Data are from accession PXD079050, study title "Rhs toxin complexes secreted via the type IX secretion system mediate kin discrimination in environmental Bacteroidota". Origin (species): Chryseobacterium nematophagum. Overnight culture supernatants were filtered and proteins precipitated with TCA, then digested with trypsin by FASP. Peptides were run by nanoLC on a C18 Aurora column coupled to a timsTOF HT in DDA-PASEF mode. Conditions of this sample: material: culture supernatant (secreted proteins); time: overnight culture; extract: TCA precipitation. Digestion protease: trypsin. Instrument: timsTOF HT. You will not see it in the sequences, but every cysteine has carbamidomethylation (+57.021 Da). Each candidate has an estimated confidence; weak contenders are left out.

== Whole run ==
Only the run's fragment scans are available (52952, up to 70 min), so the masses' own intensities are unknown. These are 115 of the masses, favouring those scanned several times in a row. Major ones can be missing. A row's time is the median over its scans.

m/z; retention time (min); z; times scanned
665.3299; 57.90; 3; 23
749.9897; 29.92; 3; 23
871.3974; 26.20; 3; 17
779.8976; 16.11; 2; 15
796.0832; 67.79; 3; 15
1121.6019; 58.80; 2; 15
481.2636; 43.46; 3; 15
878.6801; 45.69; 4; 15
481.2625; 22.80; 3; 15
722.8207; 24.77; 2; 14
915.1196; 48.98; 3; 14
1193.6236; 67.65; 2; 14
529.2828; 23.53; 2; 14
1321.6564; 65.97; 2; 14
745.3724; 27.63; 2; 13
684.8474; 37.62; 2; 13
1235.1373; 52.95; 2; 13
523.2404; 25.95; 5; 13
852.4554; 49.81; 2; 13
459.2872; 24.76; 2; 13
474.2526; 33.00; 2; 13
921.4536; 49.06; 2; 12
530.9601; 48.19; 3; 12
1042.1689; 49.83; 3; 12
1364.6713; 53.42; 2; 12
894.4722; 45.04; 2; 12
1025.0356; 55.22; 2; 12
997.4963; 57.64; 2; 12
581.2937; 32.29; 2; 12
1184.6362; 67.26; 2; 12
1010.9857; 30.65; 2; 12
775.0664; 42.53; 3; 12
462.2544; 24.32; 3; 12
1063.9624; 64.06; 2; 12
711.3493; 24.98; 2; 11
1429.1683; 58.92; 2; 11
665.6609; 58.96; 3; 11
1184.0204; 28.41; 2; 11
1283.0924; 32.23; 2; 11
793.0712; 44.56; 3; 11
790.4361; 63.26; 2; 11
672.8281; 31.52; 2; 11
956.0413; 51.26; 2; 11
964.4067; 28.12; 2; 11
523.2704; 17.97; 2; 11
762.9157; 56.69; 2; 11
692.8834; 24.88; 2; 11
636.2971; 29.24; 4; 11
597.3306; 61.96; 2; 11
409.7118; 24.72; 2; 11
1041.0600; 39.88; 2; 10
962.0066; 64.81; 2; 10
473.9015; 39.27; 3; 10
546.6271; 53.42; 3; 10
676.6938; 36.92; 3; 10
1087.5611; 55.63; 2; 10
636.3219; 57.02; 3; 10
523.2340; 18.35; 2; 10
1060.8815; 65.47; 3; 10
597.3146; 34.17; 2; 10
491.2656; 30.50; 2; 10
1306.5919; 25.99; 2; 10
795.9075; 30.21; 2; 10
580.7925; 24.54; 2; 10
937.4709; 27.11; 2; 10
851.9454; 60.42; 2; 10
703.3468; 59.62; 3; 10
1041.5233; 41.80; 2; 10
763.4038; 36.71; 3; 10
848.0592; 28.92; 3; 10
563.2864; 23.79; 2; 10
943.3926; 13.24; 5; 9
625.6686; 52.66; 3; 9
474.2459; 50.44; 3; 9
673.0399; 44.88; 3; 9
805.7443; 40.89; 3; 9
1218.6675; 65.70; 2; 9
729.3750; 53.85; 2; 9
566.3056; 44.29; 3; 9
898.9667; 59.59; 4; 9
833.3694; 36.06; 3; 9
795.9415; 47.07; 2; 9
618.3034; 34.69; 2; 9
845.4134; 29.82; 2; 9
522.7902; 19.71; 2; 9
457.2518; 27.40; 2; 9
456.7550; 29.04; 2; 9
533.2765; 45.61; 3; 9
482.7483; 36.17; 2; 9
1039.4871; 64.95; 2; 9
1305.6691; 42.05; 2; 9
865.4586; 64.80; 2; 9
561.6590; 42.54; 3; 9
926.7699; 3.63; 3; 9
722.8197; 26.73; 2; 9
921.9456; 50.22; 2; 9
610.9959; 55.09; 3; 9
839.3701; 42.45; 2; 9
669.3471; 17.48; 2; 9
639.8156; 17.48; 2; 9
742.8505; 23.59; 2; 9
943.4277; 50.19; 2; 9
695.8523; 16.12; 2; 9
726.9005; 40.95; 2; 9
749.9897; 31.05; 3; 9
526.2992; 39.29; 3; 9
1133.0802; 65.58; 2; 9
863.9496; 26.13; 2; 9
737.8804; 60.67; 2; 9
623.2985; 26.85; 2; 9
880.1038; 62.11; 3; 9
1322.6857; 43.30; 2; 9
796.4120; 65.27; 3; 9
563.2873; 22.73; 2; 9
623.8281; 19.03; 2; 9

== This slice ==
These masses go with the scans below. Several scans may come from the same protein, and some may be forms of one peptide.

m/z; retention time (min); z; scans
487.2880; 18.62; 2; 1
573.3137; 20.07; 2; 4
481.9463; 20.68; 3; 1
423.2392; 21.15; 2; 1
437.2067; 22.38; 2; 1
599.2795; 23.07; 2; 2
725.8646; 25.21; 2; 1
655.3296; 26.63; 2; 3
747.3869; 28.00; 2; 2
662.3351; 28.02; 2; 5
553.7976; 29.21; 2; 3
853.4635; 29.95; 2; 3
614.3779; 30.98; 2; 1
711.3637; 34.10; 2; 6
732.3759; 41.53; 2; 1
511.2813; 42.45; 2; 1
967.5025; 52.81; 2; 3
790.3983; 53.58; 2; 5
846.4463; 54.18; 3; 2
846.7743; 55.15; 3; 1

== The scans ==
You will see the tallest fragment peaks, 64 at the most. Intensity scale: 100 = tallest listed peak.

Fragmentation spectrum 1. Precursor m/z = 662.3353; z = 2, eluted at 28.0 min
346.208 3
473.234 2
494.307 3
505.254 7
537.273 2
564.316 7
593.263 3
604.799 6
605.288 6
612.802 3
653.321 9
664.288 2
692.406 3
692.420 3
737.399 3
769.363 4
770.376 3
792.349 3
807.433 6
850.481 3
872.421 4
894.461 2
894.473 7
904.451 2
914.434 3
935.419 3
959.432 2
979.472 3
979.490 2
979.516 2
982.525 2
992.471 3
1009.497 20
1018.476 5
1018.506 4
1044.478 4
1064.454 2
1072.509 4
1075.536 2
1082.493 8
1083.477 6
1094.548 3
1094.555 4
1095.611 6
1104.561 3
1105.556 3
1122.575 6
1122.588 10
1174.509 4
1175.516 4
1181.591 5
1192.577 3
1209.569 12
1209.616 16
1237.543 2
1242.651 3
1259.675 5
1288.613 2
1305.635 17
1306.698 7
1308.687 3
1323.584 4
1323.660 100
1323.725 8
Candidate: NSIDSDKFAQAK (prob. 99%)
Peak identities:
y3: 346.208
y9++: 505.254
y5: 564.316
prec-H2O++: 653.321
y6: 692.406
y7: 807.433
y8: 894.473
y9-NH3: 992.471
y9: 1009.497
y10-H2O: 1104.561
y10-NH3: 1105.556
y10: 1122.575
y11-NH3: 1192.577
y11: 1209.616
prec: 1323.660

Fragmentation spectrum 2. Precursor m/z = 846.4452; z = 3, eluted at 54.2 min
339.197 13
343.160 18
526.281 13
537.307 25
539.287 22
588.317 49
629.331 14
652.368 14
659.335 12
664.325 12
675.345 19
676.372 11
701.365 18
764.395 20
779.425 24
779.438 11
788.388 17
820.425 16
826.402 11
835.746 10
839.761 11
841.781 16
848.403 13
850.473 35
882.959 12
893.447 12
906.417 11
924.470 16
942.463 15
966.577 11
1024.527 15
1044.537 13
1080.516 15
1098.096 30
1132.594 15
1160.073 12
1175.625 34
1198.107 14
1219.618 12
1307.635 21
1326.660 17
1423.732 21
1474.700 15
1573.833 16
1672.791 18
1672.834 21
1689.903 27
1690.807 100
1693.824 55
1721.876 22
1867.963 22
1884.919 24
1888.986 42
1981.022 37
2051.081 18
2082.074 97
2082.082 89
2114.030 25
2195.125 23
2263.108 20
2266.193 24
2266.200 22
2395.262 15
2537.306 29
Candidate: AAEALTLFEKNSSPDLAIEYLNK (prob. 99%)
Peak identities:
b4: 343.160
y4: 537.307
b6-H2O: 539.287
y10++: 588.317
b12-H2O++: 629.331
b7-H2O: 652.368
y12++: 675.345
y6: 779.425
y7: 850.473
y19++: 1098.096
y10: 1175.625
y21++: 1198.107
y14-H2O: 1573.833
y16: 1867.963
y17: 1981.022
y18: 2082.074
y19: 2195.125
y20: 2266.193
y21: 2395.262
prec: 2537.306

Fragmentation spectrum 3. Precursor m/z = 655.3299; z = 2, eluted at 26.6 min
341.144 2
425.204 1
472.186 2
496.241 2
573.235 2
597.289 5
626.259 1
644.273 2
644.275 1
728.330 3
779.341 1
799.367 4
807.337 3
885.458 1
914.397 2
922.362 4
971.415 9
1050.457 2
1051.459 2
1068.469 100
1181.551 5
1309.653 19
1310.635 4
Candidate: KIPGDAMTAYDK (prob. 99%)
Peak identities:
internal PGDA: 341.144
y3: 425.204
internal PGDAM: 472.186
y4: 496.241
internal PGDAMT: 573.235
y5: 597.289
y6: 728.330
y7: 799.367
b9: 885.458
y8: 914.397
y9: 971.415
y10-H2O: 1050.457
y10-H2O isotope: 1051.459
y10: 1068.469
y11: 1181.551
prec: 1309.653

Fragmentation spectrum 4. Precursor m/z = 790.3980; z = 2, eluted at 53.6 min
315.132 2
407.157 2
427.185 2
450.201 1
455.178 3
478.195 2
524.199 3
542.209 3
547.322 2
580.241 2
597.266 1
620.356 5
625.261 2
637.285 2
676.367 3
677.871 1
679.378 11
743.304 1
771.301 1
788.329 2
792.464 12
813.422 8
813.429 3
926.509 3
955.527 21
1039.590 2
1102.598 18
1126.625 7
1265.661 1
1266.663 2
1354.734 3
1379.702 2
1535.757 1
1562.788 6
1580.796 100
Candidate: AENYFYLGNTFLK (prob. 99%)
Peak identities:
b3: 315.132
internal ENY: 407.157
a4: 450.201
b4: 478.195
a5: 597.266
b5: 625.261
y6: 679.378
b6-NH3: 771.301
b6: 788.329
y7: 792.464
y8: 955.527
y9: 1102.598
y10: 1265.661
y11: 1379.702

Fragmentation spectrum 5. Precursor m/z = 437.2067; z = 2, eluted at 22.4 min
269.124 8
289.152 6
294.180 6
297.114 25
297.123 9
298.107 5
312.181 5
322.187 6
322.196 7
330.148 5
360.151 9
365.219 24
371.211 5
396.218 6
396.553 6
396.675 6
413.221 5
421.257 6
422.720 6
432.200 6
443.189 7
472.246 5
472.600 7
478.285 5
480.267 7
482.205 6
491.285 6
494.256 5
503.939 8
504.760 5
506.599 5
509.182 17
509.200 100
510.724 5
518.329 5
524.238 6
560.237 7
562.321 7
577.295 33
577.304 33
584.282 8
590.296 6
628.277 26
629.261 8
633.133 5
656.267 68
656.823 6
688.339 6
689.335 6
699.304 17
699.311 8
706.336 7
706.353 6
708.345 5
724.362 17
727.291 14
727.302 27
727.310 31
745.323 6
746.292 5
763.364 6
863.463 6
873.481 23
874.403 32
Candidate: unidentified

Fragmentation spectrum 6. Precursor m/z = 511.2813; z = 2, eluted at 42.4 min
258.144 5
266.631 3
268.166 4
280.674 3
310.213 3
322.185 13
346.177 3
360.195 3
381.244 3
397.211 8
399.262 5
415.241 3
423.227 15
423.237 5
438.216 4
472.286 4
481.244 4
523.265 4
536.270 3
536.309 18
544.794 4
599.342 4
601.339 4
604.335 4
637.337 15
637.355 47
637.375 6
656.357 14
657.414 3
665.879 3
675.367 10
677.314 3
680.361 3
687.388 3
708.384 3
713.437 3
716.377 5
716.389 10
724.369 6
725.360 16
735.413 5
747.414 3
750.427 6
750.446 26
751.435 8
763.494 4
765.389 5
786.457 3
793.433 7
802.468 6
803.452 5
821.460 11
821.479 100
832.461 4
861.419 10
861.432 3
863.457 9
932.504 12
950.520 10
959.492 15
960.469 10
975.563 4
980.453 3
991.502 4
Candidate: AEALTLFEK (prob. 99%)
Peak identities:
y2-H2O: 258.144
internal ALTL: 399.262
y3: 423.227
y4: 536.309
b6: 599.342
y5: 637.355
y6: 750.446
y7: 821.479
y8-H2O: 932.504
y8: 950.520

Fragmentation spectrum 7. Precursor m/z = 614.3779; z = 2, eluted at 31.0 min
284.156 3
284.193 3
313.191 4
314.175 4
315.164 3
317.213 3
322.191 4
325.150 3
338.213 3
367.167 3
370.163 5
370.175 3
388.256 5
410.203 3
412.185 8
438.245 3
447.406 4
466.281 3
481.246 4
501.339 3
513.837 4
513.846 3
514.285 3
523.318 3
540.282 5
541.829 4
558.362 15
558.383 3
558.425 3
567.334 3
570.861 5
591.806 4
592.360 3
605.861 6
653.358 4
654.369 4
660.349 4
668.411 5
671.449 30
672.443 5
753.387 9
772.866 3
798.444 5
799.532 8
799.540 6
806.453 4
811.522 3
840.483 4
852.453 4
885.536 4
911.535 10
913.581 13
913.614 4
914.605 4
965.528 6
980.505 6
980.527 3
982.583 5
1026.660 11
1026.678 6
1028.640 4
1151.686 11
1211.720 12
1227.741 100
Candidate: SNLNKIGLAAVK (prob. 99%)
Peak identities:
b3: 315.164
y3: 317.213
y4: 388.256
b4-NH3: 412.185
y5: 501.339
y10++: 513.837
b5-NH3: 540.282
y6: 558.362
y11++: 570.861
prec-NH3++: 605.861
b6-NH3: 653.358
y7: 671.449
y8: 799.540
b8: 840.483
b9: 911.535
y9: 913.581
b10-NH3: 965.528
b10: 982.583
y10: 1026.660
prec: 1227.741

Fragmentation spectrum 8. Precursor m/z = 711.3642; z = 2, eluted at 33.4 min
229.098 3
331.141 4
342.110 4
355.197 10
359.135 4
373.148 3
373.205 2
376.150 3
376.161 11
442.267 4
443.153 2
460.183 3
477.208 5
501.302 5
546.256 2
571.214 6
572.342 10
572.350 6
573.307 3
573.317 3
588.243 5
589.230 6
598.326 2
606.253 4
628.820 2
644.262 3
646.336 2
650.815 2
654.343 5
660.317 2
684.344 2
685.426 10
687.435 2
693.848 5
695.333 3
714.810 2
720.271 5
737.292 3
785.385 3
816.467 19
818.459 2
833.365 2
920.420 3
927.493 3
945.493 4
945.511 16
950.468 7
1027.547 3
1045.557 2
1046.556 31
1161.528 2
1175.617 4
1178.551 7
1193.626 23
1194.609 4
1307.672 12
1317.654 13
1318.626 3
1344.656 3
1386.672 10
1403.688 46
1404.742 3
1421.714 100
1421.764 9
Candidate: NNFTQ[Deamidated]MIAKEPK (prob. 99%)
Peak identities:
y3-H2O: 355.197
b3-NH3: 359.135
y3: 373.205
b3: 376.161
internal IAKE: 442.267
b4-NH3: 460.183
b4: 477.208
y4: 501.302
y5: 572.342
b5-H2O: 588.243
b5-NH3: 589.230
b5: 606.253
y11++: 654.343
y6: 685.426
b6-NH3: 720.271
b6: 737.292
y7: 816.467
y8-H2O: 927.493
y8: 945.511
y9: 1046.556
b10-NH3: 1161.528
y10-H2O: 1175.617
b10: 1178.551
y10: 1193.626
y11: 1307.672
prec: 1421.714

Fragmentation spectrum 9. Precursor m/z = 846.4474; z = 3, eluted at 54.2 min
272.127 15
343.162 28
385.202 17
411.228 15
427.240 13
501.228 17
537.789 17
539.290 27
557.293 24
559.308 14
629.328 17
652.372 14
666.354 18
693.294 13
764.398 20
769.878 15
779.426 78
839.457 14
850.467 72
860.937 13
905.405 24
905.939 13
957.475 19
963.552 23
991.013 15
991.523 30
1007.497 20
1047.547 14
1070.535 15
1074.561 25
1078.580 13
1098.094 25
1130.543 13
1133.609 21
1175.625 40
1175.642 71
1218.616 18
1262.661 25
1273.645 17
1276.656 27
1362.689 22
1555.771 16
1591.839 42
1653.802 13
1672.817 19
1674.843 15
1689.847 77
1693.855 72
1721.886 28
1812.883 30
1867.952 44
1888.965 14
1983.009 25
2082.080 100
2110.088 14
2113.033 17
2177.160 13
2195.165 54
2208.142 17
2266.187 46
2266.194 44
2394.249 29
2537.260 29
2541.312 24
The same precursor as scan 2 and at about the same time. Recurring here: that scan's y6, y7, y10, y16, y18, y19, y19++ and y20.
Candidate: AAEALTLFEKNSSPDLAIEYLNK (prob. 99%)
Peak identities:
b3: 272.127
b4: 343.162
b10++: 537.789
b6-H2O: 539.290
b6: 557.293
b12-H2O++: 629.328
b7-H2O: 652.372
y5: 666.354
y6: 779.426
y7: 850.467
y15++: 860.937
y8: 963.552
y17++: 991.013
y9: 1078.580
y19++: 1098.094
y20++: 1133.609
y10: 1175.625
y11: 1262.661
b13: 1362.689
y14: 1591.839
y16: 1867.952
b19-H2O: 1983.009
y18: 2082.080
y19-H2O: 2177.160
y19: 2195.165
y20: 2266.194

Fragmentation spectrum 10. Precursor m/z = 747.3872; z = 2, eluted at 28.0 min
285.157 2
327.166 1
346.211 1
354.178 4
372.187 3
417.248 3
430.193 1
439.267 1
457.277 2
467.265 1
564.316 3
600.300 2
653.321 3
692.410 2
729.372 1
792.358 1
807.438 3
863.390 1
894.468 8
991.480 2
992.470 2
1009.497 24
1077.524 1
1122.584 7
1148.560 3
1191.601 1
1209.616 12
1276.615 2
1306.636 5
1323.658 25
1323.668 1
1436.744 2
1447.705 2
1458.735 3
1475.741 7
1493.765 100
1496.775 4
Compared with scan 1, the neutral mass is about 170.10 Da heavier. The peaks in common include scan 1's y3, y5, y6, y7, y8, y9, y10 and y11.
Candidate: GINSIDSDKFAQAK (prob. 99%)
Peak identities:
b3: 285.157
y3: 346.211
b4-H2O: 354.178
b4: 372.187
y4: 417.248
internal NSID: 430.193
b5-H2O: 467.265
y5: 564.316
b6: 600.300
y12-H2O++: 653.321
y6: 692.410
y7: 807.438
y8: 894.468
y9-H2O: 991.480
y9-NH3: 992.470
y9: 1009.497
b10: 1077.524
y10: 1122.584
b11: 1148.560
y11-H2O: 1191.601
y11: 1209.616
b12: 1276.615
y12-NH3: 1306.636
y12: 1323.658
y13: 1436.744
prec: 1493.765

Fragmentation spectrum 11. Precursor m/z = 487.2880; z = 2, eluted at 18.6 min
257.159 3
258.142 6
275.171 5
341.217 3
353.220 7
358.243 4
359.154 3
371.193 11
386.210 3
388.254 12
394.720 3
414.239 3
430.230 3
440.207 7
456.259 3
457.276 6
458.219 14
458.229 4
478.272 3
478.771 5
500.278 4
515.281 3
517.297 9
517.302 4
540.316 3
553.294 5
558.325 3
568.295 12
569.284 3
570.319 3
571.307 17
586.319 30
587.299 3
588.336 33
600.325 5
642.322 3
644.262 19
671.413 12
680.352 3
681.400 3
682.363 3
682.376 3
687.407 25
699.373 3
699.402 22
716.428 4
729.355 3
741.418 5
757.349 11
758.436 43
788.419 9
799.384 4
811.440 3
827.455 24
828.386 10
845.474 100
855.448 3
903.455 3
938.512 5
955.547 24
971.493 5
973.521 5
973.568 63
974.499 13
Candidate: KSAVAEIQK (prob. 99%)
Peak identities:
y2-H2O: 257.159
y2-NH3: 258.142
y2: 275.171
internal EIQ: 371.193
y3: 388.254
b8++: 414.239
b5: 457.276
prec-NH3++: 478.771
y4-NH3: 500.278
y4: 517.297
a6: 558.325
b6-NH3: 569.284
y5-H2O: 570.319
y5-NH3: 571.307
b6: 586.319
y5: 588.336
a7: 671.413
b7-H2O: 681.400
b7-NH3: 682.376
y6: 687.407
b7: 699.402
y7-NH3: 741.418
y7: 758.436
b8: 827.455
y8: 845.474
prec: 973.568

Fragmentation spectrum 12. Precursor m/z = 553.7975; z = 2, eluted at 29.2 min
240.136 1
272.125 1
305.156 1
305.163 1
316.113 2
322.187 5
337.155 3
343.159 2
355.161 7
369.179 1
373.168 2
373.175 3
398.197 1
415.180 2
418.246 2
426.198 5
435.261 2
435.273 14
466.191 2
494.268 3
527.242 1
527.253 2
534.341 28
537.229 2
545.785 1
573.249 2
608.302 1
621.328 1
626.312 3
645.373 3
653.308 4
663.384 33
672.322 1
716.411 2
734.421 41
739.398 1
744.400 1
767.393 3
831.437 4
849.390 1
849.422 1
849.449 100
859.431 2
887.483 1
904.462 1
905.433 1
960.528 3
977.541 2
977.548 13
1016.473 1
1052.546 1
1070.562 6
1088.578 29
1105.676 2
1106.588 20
Candidate: EKDAEVLFR (prob. 99%)
Peak identities:
b2-H2O: 240.136
y2-NH3: 305.163
internal DAE: 316.113
y2: 322.187
b3-H2O: 355.161
b3: 373.175
internal DAEV: 415.180
y3-NH3: 418.246
b4-H2O: 426.198
y3: 435.273
y4: 534.341
b5: 573.249
y5-H2O: 645.373
y5: 663.384
b6: 672.322
y6-H2O: 716.411
y6: 734.421
b7-H2O: 767.393
y7-H2O: 831.437
y7: 849.449
y8: 977.541
prec: 1106.588

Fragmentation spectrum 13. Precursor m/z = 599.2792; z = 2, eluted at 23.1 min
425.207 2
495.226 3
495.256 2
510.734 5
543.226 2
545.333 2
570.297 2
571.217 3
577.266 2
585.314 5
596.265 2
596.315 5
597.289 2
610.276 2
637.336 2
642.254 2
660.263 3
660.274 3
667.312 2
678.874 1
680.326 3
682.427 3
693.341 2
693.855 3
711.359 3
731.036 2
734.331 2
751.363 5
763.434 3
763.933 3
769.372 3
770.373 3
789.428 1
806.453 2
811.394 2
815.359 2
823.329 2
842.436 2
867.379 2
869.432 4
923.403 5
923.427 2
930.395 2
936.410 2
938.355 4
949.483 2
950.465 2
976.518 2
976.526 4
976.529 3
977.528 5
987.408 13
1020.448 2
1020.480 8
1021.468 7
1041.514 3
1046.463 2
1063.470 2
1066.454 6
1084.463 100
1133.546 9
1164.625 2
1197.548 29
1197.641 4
Candidate: IPGDAM[Oxidation]TAYDK (prob. 99%)
Peak identities:
y3: 425.207
y5: 597.289
y6-CH4SO: 680.326
y7-CH4SO: 751.363
y7: 815.359
y8: 930.395
b9: 936.410
y9: 987.408
y10-H2O: 1066.454
y10: 1084.463
prec: 1197.548

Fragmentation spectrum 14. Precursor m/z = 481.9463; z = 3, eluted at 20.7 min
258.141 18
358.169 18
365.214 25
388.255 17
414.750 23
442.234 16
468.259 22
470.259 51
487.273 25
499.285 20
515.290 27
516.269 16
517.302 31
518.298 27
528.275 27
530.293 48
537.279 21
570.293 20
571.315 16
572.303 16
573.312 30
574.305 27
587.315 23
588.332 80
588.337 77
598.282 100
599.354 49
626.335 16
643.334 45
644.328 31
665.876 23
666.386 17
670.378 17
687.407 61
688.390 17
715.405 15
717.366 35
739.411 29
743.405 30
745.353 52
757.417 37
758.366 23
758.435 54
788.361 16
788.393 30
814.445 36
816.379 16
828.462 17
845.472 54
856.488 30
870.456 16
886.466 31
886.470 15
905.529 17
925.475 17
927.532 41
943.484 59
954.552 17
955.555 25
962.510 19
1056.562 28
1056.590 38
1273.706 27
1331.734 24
Relative to scan 11, the neutral mass is about 470.26 Da heavier. The peaks in common include scan 11's y3, y4, y5, y6, y7 and y8. Moved by the same mass: scan 11's b5 to 927.532 (b10 here), b6 to 1056.562 (b11 here).
Candidate: LGKGDKSAVAEIQK (prob. 99%)
Peak identities:
y2-NH3: 258.141
y3: 388.255
y4-H2O: 499.285
y4: 517.302
y5-NH3: 571.315
y11++: 573.312
y5: 588.337
b6: 599.354
y13++: 665.876
y6-NH3: 670.378
y6: 687.407
b8-H2O: 739.411
b8: 757.417
y7: 758.435
y8-NH3: 828.462
y8: 845.472
b9: 856.488
b10: 927.532
y9-H2O: 955.555
b11: 1056.562
y12: 1273.706

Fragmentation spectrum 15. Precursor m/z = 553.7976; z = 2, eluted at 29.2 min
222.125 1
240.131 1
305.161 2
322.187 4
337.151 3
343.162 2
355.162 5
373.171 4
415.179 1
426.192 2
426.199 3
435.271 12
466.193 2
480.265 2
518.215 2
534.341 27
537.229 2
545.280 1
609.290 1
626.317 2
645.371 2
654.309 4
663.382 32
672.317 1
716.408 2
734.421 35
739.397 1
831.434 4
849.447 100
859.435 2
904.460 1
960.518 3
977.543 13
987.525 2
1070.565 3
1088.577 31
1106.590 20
The same precursor as scan 12 and at about the same time. Shared peaks include scan 12's b6, y2, y3, y4, y5, y6, y7 and y8.
Candidate: EKDAEVLFR (prob. 99%)
Peak identities:
b2-H2O: 240.131
y2-NH3: 305.161
y2: 322.187
b3-H2O: 355.162
b3: 373.171
internal DAEV: 415.179
b4-H2O: 426.199
y3: 435.271
y8-H2O++: 480.265
y4: 534.341
prec-NH3++: 545.280
y5-H2O: 645.371
b6-H2O: 654.309
y5: 663.382
b6: 672.317
y6-H2O: 716.408
y6: 734.421
y7-H2O: 831.434
y7: 849.447
y8-NH3: 960.518
y8: 977.543
prec: 1106.590

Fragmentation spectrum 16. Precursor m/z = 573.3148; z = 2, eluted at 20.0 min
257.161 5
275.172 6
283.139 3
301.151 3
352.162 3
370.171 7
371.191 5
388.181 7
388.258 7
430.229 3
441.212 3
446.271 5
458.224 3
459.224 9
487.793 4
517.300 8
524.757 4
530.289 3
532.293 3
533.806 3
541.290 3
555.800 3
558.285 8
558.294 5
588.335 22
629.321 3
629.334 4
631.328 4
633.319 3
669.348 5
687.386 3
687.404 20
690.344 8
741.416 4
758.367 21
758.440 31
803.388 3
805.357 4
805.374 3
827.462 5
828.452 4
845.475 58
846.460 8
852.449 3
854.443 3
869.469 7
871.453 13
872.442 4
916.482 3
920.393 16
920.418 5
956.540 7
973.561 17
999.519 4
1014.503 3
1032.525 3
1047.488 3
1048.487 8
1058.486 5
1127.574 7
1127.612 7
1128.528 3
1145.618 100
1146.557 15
Relative to scan 11, the neutral mass is about 172.05 Da heavier. The peaks in common include scan 11's y2, y3, y4, y5, y6, y7 and y8. Moved by the same mass: scan 11's b5 to 629.321 (b7 here), b6 to 758.367 (b8 here), b7 to 871.453 (b9 here), b8 to 999.519 (b10 here).
Candidate: GDKSAVAEIQK (prob. 99%)
Peak identities:
y2-H2O: 257.161
y2: 275.172
b3-H2O: 283.139
b3: 301.151
b4-H2O: 370.171
internal EIQ: 371.191
b4: 388.181
y3: 388.258
b5-H2O: 441.212
b5: 459.224
y4: 517.300
b6: 558.285
y5: 588.335
b7: 629.321
y6: 687.404
y7-NH3: 741.416
b8: 758.367
y7: 758.440
y8-H2O: 827.462
y8-NH3: 828.452
y8: 845.475
b9: 871.453
y9-NH3: 956.540
y9: 973.561
b10: 999.519
prec: 1145.618

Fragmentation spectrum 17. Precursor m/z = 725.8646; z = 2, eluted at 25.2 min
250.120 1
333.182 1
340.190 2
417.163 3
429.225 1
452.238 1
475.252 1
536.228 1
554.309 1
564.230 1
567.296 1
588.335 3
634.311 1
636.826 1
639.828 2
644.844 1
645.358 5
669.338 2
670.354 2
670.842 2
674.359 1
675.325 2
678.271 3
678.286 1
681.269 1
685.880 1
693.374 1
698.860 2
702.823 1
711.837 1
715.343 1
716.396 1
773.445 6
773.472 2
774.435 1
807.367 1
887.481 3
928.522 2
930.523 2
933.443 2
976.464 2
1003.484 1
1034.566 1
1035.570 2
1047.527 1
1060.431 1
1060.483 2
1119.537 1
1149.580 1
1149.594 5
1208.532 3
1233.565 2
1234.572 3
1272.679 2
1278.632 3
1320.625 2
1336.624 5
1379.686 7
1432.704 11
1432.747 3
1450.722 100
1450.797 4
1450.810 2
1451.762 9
Candidate: ATEN[Deamidated]FNKGLAADAK (prob. 99%)
Peak identities:
y3: 333.182
b4: 417.163
y5: 475.252
b5: 564.230
y6: 588.335
y12++: 639.828
y7: 645.358
b6: 678.271
y8: 773.445
y9: 887.481
b9: 976.464
y10: 1034.566
b10: 1047.527
y11: 1149.594
b12: 1233.565
b12 isotope: 1234.572
y12: 1278.632
y13: 1379.686
prec: 1450.722

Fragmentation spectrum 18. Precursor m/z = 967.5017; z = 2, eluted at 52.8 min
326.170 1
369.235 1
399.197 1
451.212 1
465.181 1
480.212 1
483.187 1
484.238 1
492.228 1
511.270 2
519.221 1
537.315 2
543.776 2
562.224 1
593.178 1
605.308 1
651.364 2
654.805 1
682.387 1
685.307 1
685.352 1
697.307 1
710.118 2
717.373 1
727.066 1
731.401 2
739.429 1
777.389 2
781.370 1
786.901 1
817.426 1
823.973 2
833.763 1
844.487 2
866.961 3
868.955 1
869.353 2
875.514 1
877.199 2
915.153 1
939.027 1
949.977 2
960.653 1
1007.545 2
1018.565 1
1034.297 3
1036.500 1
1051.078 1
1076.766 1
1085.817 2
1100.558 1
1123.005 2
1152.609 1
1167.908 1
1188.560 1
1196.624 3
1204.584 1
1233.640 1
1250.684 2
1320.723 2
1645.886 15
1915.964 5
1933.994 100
Candidate: NSSPDLAIEYLN[Deamidated]KAIER (prob. 80%)
Peak identities:
b5-H2O: 483.187
b7: 685.307
y6: 731.401
b8-NH3: 781.370
y7: 844.487
y15++: 866.961
y8: 1007.545
y11: 1320.723
y14: 1645.886
prec: 1933.994

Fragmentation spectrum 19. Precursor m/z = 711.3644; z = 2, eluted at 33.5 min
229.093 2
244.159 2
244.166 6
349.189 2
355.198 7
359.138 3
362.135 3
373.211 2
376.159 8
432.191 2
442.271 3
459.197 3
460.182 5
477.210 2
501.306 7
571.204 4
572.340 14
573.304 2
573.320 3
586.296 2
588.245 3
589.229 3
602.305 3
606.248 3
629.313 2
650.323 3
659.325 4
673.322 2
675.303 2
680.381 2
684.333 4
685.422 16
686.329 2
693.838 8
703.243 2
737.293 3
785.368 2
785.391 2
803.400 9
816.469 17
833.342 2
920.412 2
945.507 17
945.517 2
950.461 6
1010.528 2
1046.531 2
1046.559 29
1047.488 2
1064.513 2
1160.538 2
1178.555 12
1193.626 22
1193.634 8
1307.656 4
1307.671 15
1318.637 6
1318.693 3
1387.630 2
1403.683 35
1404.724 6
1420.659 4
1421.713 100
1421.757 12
The same precursor as scan 8 and at about the same time. Shared peaks include that scan's y4, y5, y6, y7, y8, y9, y10 and y11.
Candidate: NNFTQ[Deamidated]MIAKEPK (prob. 99%)
Peak identities:
b2: 229.093
y2: 244.166
y3-H2O: 355.198
b3-NH3: 359.138
y3: 373.211
b3: 376.159
b4-H2O: 459.197
b4-NH3: 460.182
b4: 477.210
y4: 501.306
y5: 572.340
b5-H2O: 588.245
b5-NH3: 589.229
b5: 606.248
y6: 685.422
b6: 737.293
y7: 816.469
b7-NH3: 833.342
y8: 945.507
y9: 1046.559
b10-H2O: 1160.538
b10: 1178.555
y10: 1193.626
y11: 1307.671
prec: 1421.713

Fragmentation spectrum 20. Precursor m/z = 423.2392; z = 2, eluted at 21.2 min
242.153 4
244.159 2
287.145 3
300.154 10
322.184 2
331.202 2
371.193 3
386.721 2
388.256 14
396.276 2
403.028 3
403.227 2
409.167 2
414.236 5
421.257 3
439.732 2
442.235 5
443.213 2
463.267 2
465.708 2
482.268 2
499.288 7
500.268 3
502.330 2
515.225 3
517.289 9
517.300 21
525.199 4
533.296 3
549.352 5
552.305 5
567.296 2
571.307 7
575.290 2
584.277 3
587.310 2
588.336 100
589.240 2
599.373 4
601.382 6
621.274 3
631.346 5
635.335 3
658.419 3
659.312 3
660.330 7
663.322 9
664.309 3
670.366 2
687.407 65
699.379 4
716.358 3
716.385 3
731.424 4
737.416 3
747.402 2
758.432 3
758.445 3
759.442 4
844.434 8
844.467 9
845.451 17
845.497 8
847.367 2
Against scan 11, this peptide measures about 128.10 Da lighter. The peaks in common include scan 11's y3, y4, y5, y6 and y7. Shifted by that mass: that scan's b7 to 571.307 (b6 here).
Candidate: SAVAEIQK (prob. 98%)
Peak identities:
internal IQ: 242.153
internal VAE: 300.154
internal EIQ: 371.193
y3: 388.256
prec-H2O++: 414.236
y4-H2O: 499.288
y4-NH3: 500.268
y4: 517.300
b6: 571.307
y5: 588.336
y6: 687.407
b7: 699.379
y7: 758.445

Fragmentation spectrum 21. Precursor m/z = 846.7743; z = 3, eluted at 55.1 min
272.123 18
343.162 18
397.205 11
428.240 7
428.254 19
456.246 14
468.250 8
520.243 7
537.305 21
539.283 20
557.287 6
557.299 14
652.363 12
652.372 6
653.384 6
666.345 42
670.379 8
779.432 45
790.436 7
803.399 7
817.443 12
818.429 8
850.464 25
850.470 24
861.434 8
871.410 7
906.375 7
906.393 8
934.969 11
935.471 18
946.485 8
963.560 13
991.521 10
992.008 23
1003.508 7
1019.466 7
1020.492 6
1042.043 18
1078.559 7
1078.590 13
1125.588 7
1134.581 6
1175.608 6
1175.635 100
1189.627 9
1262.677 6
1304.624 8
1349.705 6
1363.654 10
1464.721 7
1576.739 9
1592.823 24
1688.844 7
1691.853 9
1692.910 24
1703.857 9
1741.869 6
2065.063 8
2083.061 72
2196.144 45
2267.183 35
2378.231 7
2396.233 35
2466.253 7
Against scan 9, this peptide measures about 0.98 Da heavier. The peaks in common include scan 9's b6, y5, y6, y7, y8, y9, y10 and y11. Moved by the same mass, divided by the ion's charge: scan 9's y14 to 1592.823, y15++ to 861.434, y17++ to 991.521, y18 to 2083.061, y19 to 2196.144.
Candidate: AAEALTLFEKN[Deamidated]SSPDLAIEYLNK (prob. 99%)
Peak identities:
b3: 272.123
b4: 343.162
a5: 428.254
b5: 456.246
internal FEKN[Deamidated]: 520.243
y4: 537.305
b6-H2O: 539.283
b6: 557.287
b7-H2O: 652.363
y5: 666.345
b7: 670.379
y6: 779.432
b8: 817.443
y7: 850.470
y15++: 861.434
y16++: 934.969
y16++ isotope: 935.471
b9: 946.485
y8: 963.560
y17++: 991.521
y18++: 1042.043
y9: 1078.590
y20-NH3++: 1125.588
y10: 1175.635
b11: 1189.627
y11: 1262.677
y12: 1349.705
y13: 1464.721
y14: 1592.823
b16: 1688.844
y15-H2O: 1703.857
b17-H2O: 1741.869
y18-H2O: 2065.063
y18: 2083.061
y19: 2196.144
y20: 2267.183
y21-H2O: 2378.231
y21: 2396.233

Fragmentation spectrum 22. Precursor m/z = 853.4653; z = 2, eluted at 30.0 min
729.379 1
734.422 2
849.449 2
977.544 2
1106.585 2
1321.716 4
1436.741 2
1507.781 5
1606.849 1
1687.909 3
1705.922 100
Against scan 15, this peptide measures about 599.34 Da heavier. Shared peaks include scan 15's y6, y7 and y8.
Candidate: VVADSKEKDAEVLFR (prob. 99%)
Peak identities:
b7: 729.379
y6: 734.422
y7: 849.449
y8: 977.544
y9: 1106.585
y11: 1321.716
y12: 1436.741
y13: 1507.781
y14: 1606.849
prec: 1705.922

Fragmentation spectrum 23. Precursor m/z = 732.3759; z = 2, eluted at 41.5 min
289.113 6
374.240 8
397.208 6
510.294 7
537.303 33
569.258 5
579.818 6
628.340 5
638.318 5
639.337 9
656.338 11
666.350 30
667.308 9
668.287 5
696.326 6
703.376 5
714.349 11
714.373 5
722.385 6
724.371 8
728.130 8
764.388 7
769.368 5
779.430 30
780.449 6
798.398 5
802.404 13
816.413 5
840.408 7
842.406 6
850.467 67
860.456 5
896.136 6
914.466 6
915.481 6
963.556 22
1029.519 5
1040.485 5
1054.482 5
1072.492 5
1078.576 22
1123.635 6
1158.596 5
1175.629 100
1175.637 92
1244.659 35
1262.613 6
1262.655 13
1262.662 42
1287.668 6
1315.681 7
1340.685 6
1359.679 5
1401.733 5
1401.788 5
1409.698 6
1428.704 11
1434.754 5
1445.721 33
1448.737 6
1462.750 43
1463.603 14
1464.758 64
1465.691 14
Compared with scan 2, this peptide measures about 1073.58 Da lighter. Recurring here: that scan's y4, y6, y7 and y10.
Candidate: NSSPDLAIEYLNK (prob. 99%)
Peak identities:
b3: 289.113
y3: 374.240
internal PDLA: 397.208
internal PDLAI: 510.294
y4: 537.303
internal PDLAIE: 639.337
y5: 666.350
b7-H2O: 667.308
b7-NH3: 668.287
y6: 779.430
b8: 798.398
y7: 850.467
y8: 963.556
b10-H2O: 1072.492
y9: 1078.576
y10-NH3: 1158.596
y10: 1175.629
y11-H2O: 1244.659
y11: 1262.662

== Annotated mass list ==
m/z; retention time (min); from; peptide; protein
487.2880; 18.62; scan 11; KSAVAEIQK; Tetratricopeptide repeat protein (A0A3M7L824)
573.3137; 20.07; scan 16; GDKSAVAEIQK; Tetratricopeptide repeat protein (A0A3M7L824)
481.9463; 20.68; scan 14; LGKGDKSAVAEIQK; Tetratricopeptide repeat protein (A0A3M7L824)
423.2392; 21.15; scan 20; SAVAEIQK; Tetratricopeptide repeat protein (A0A3M7L824)
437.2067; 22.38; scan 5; no label; -
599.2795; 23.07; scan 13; IPGDAM[Oxidation]TAYDK; Tetratricopeptide repeat protein (A0A3M7L824)
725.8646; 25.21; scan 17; ATEN[Deamidated]FNKGLAADAK; Tetratricopeptide repeat protein (A0A3M7L824)
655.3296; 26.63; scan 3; KIPGDAMTAYDK; Tetratricopeptide repeat protein (A0A3M7L824)
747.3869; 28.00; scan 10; GINSIDSDKFAQAK; Tetratricopeptide repeat protein (A0A3M7L824)
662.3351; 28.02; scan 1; NSIDSDKFAQAK; Tetratricopeptide repeat protein (A0A3M7L824)
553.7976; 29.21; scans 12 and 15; EKDAEVLFR; Tetratricopeptide repeat protein (A0A3M7L824)
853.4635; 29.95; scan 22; VVADSKEKDAEVLFR; Tetratricopeptide repeat protein (A0A3M7L824)
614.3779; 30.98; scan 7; SNLNKIGLAAVK; Tetratricopeptide repeat protein (A0A3M7L824)
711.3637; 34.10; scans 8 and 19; NNFTQ[Deamidated]MIAKEPK; Tetratricopeptide repeat protein (A0A3M7L824)
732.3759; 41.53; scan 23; NSSPDLAIEYLNK; Tetratricopeptide repeat protein (A0A3M7L824)
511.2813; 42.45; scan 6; AEALTLFEK; Tetratricopeptide repeat protein (A0A3M7L824)
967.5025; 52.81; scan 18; NSSPDLAIEYLN[Deamidated]KAIER (uncertain); Tetratricopeptide repeat protein (A0A3M7L824), if the peptide is right
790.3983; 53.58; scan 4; AENYFYLGNTFLK; Tetratricopeptide repeat protein (A0A3M7L824)
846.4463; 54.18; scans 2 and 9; AAEALTLFEKNSSPDLAIEYLNK; Tetratricopeptide repeat protein (A0A3M7L824)
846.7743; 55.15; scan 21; AAEALTLFEKN[Deamidated]SSPDLAIEYLNK; Tetratricopeptide repeat protein (A0A3M7L824)

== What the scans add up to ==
- Scans 1, 2, 3, 4, 6, 7, 8, 9, 10, 11, 12, 13, 14, 15, 16, 17, 19, 20, 21, 22 and 23: 17 peptides of Tetratricopeptide repeat protein (D1632_17585, A0A3M7L824). These scans cover residues 33-71, 80-157 and 183-194 of its 549 residues. Scan 18 may belong here too.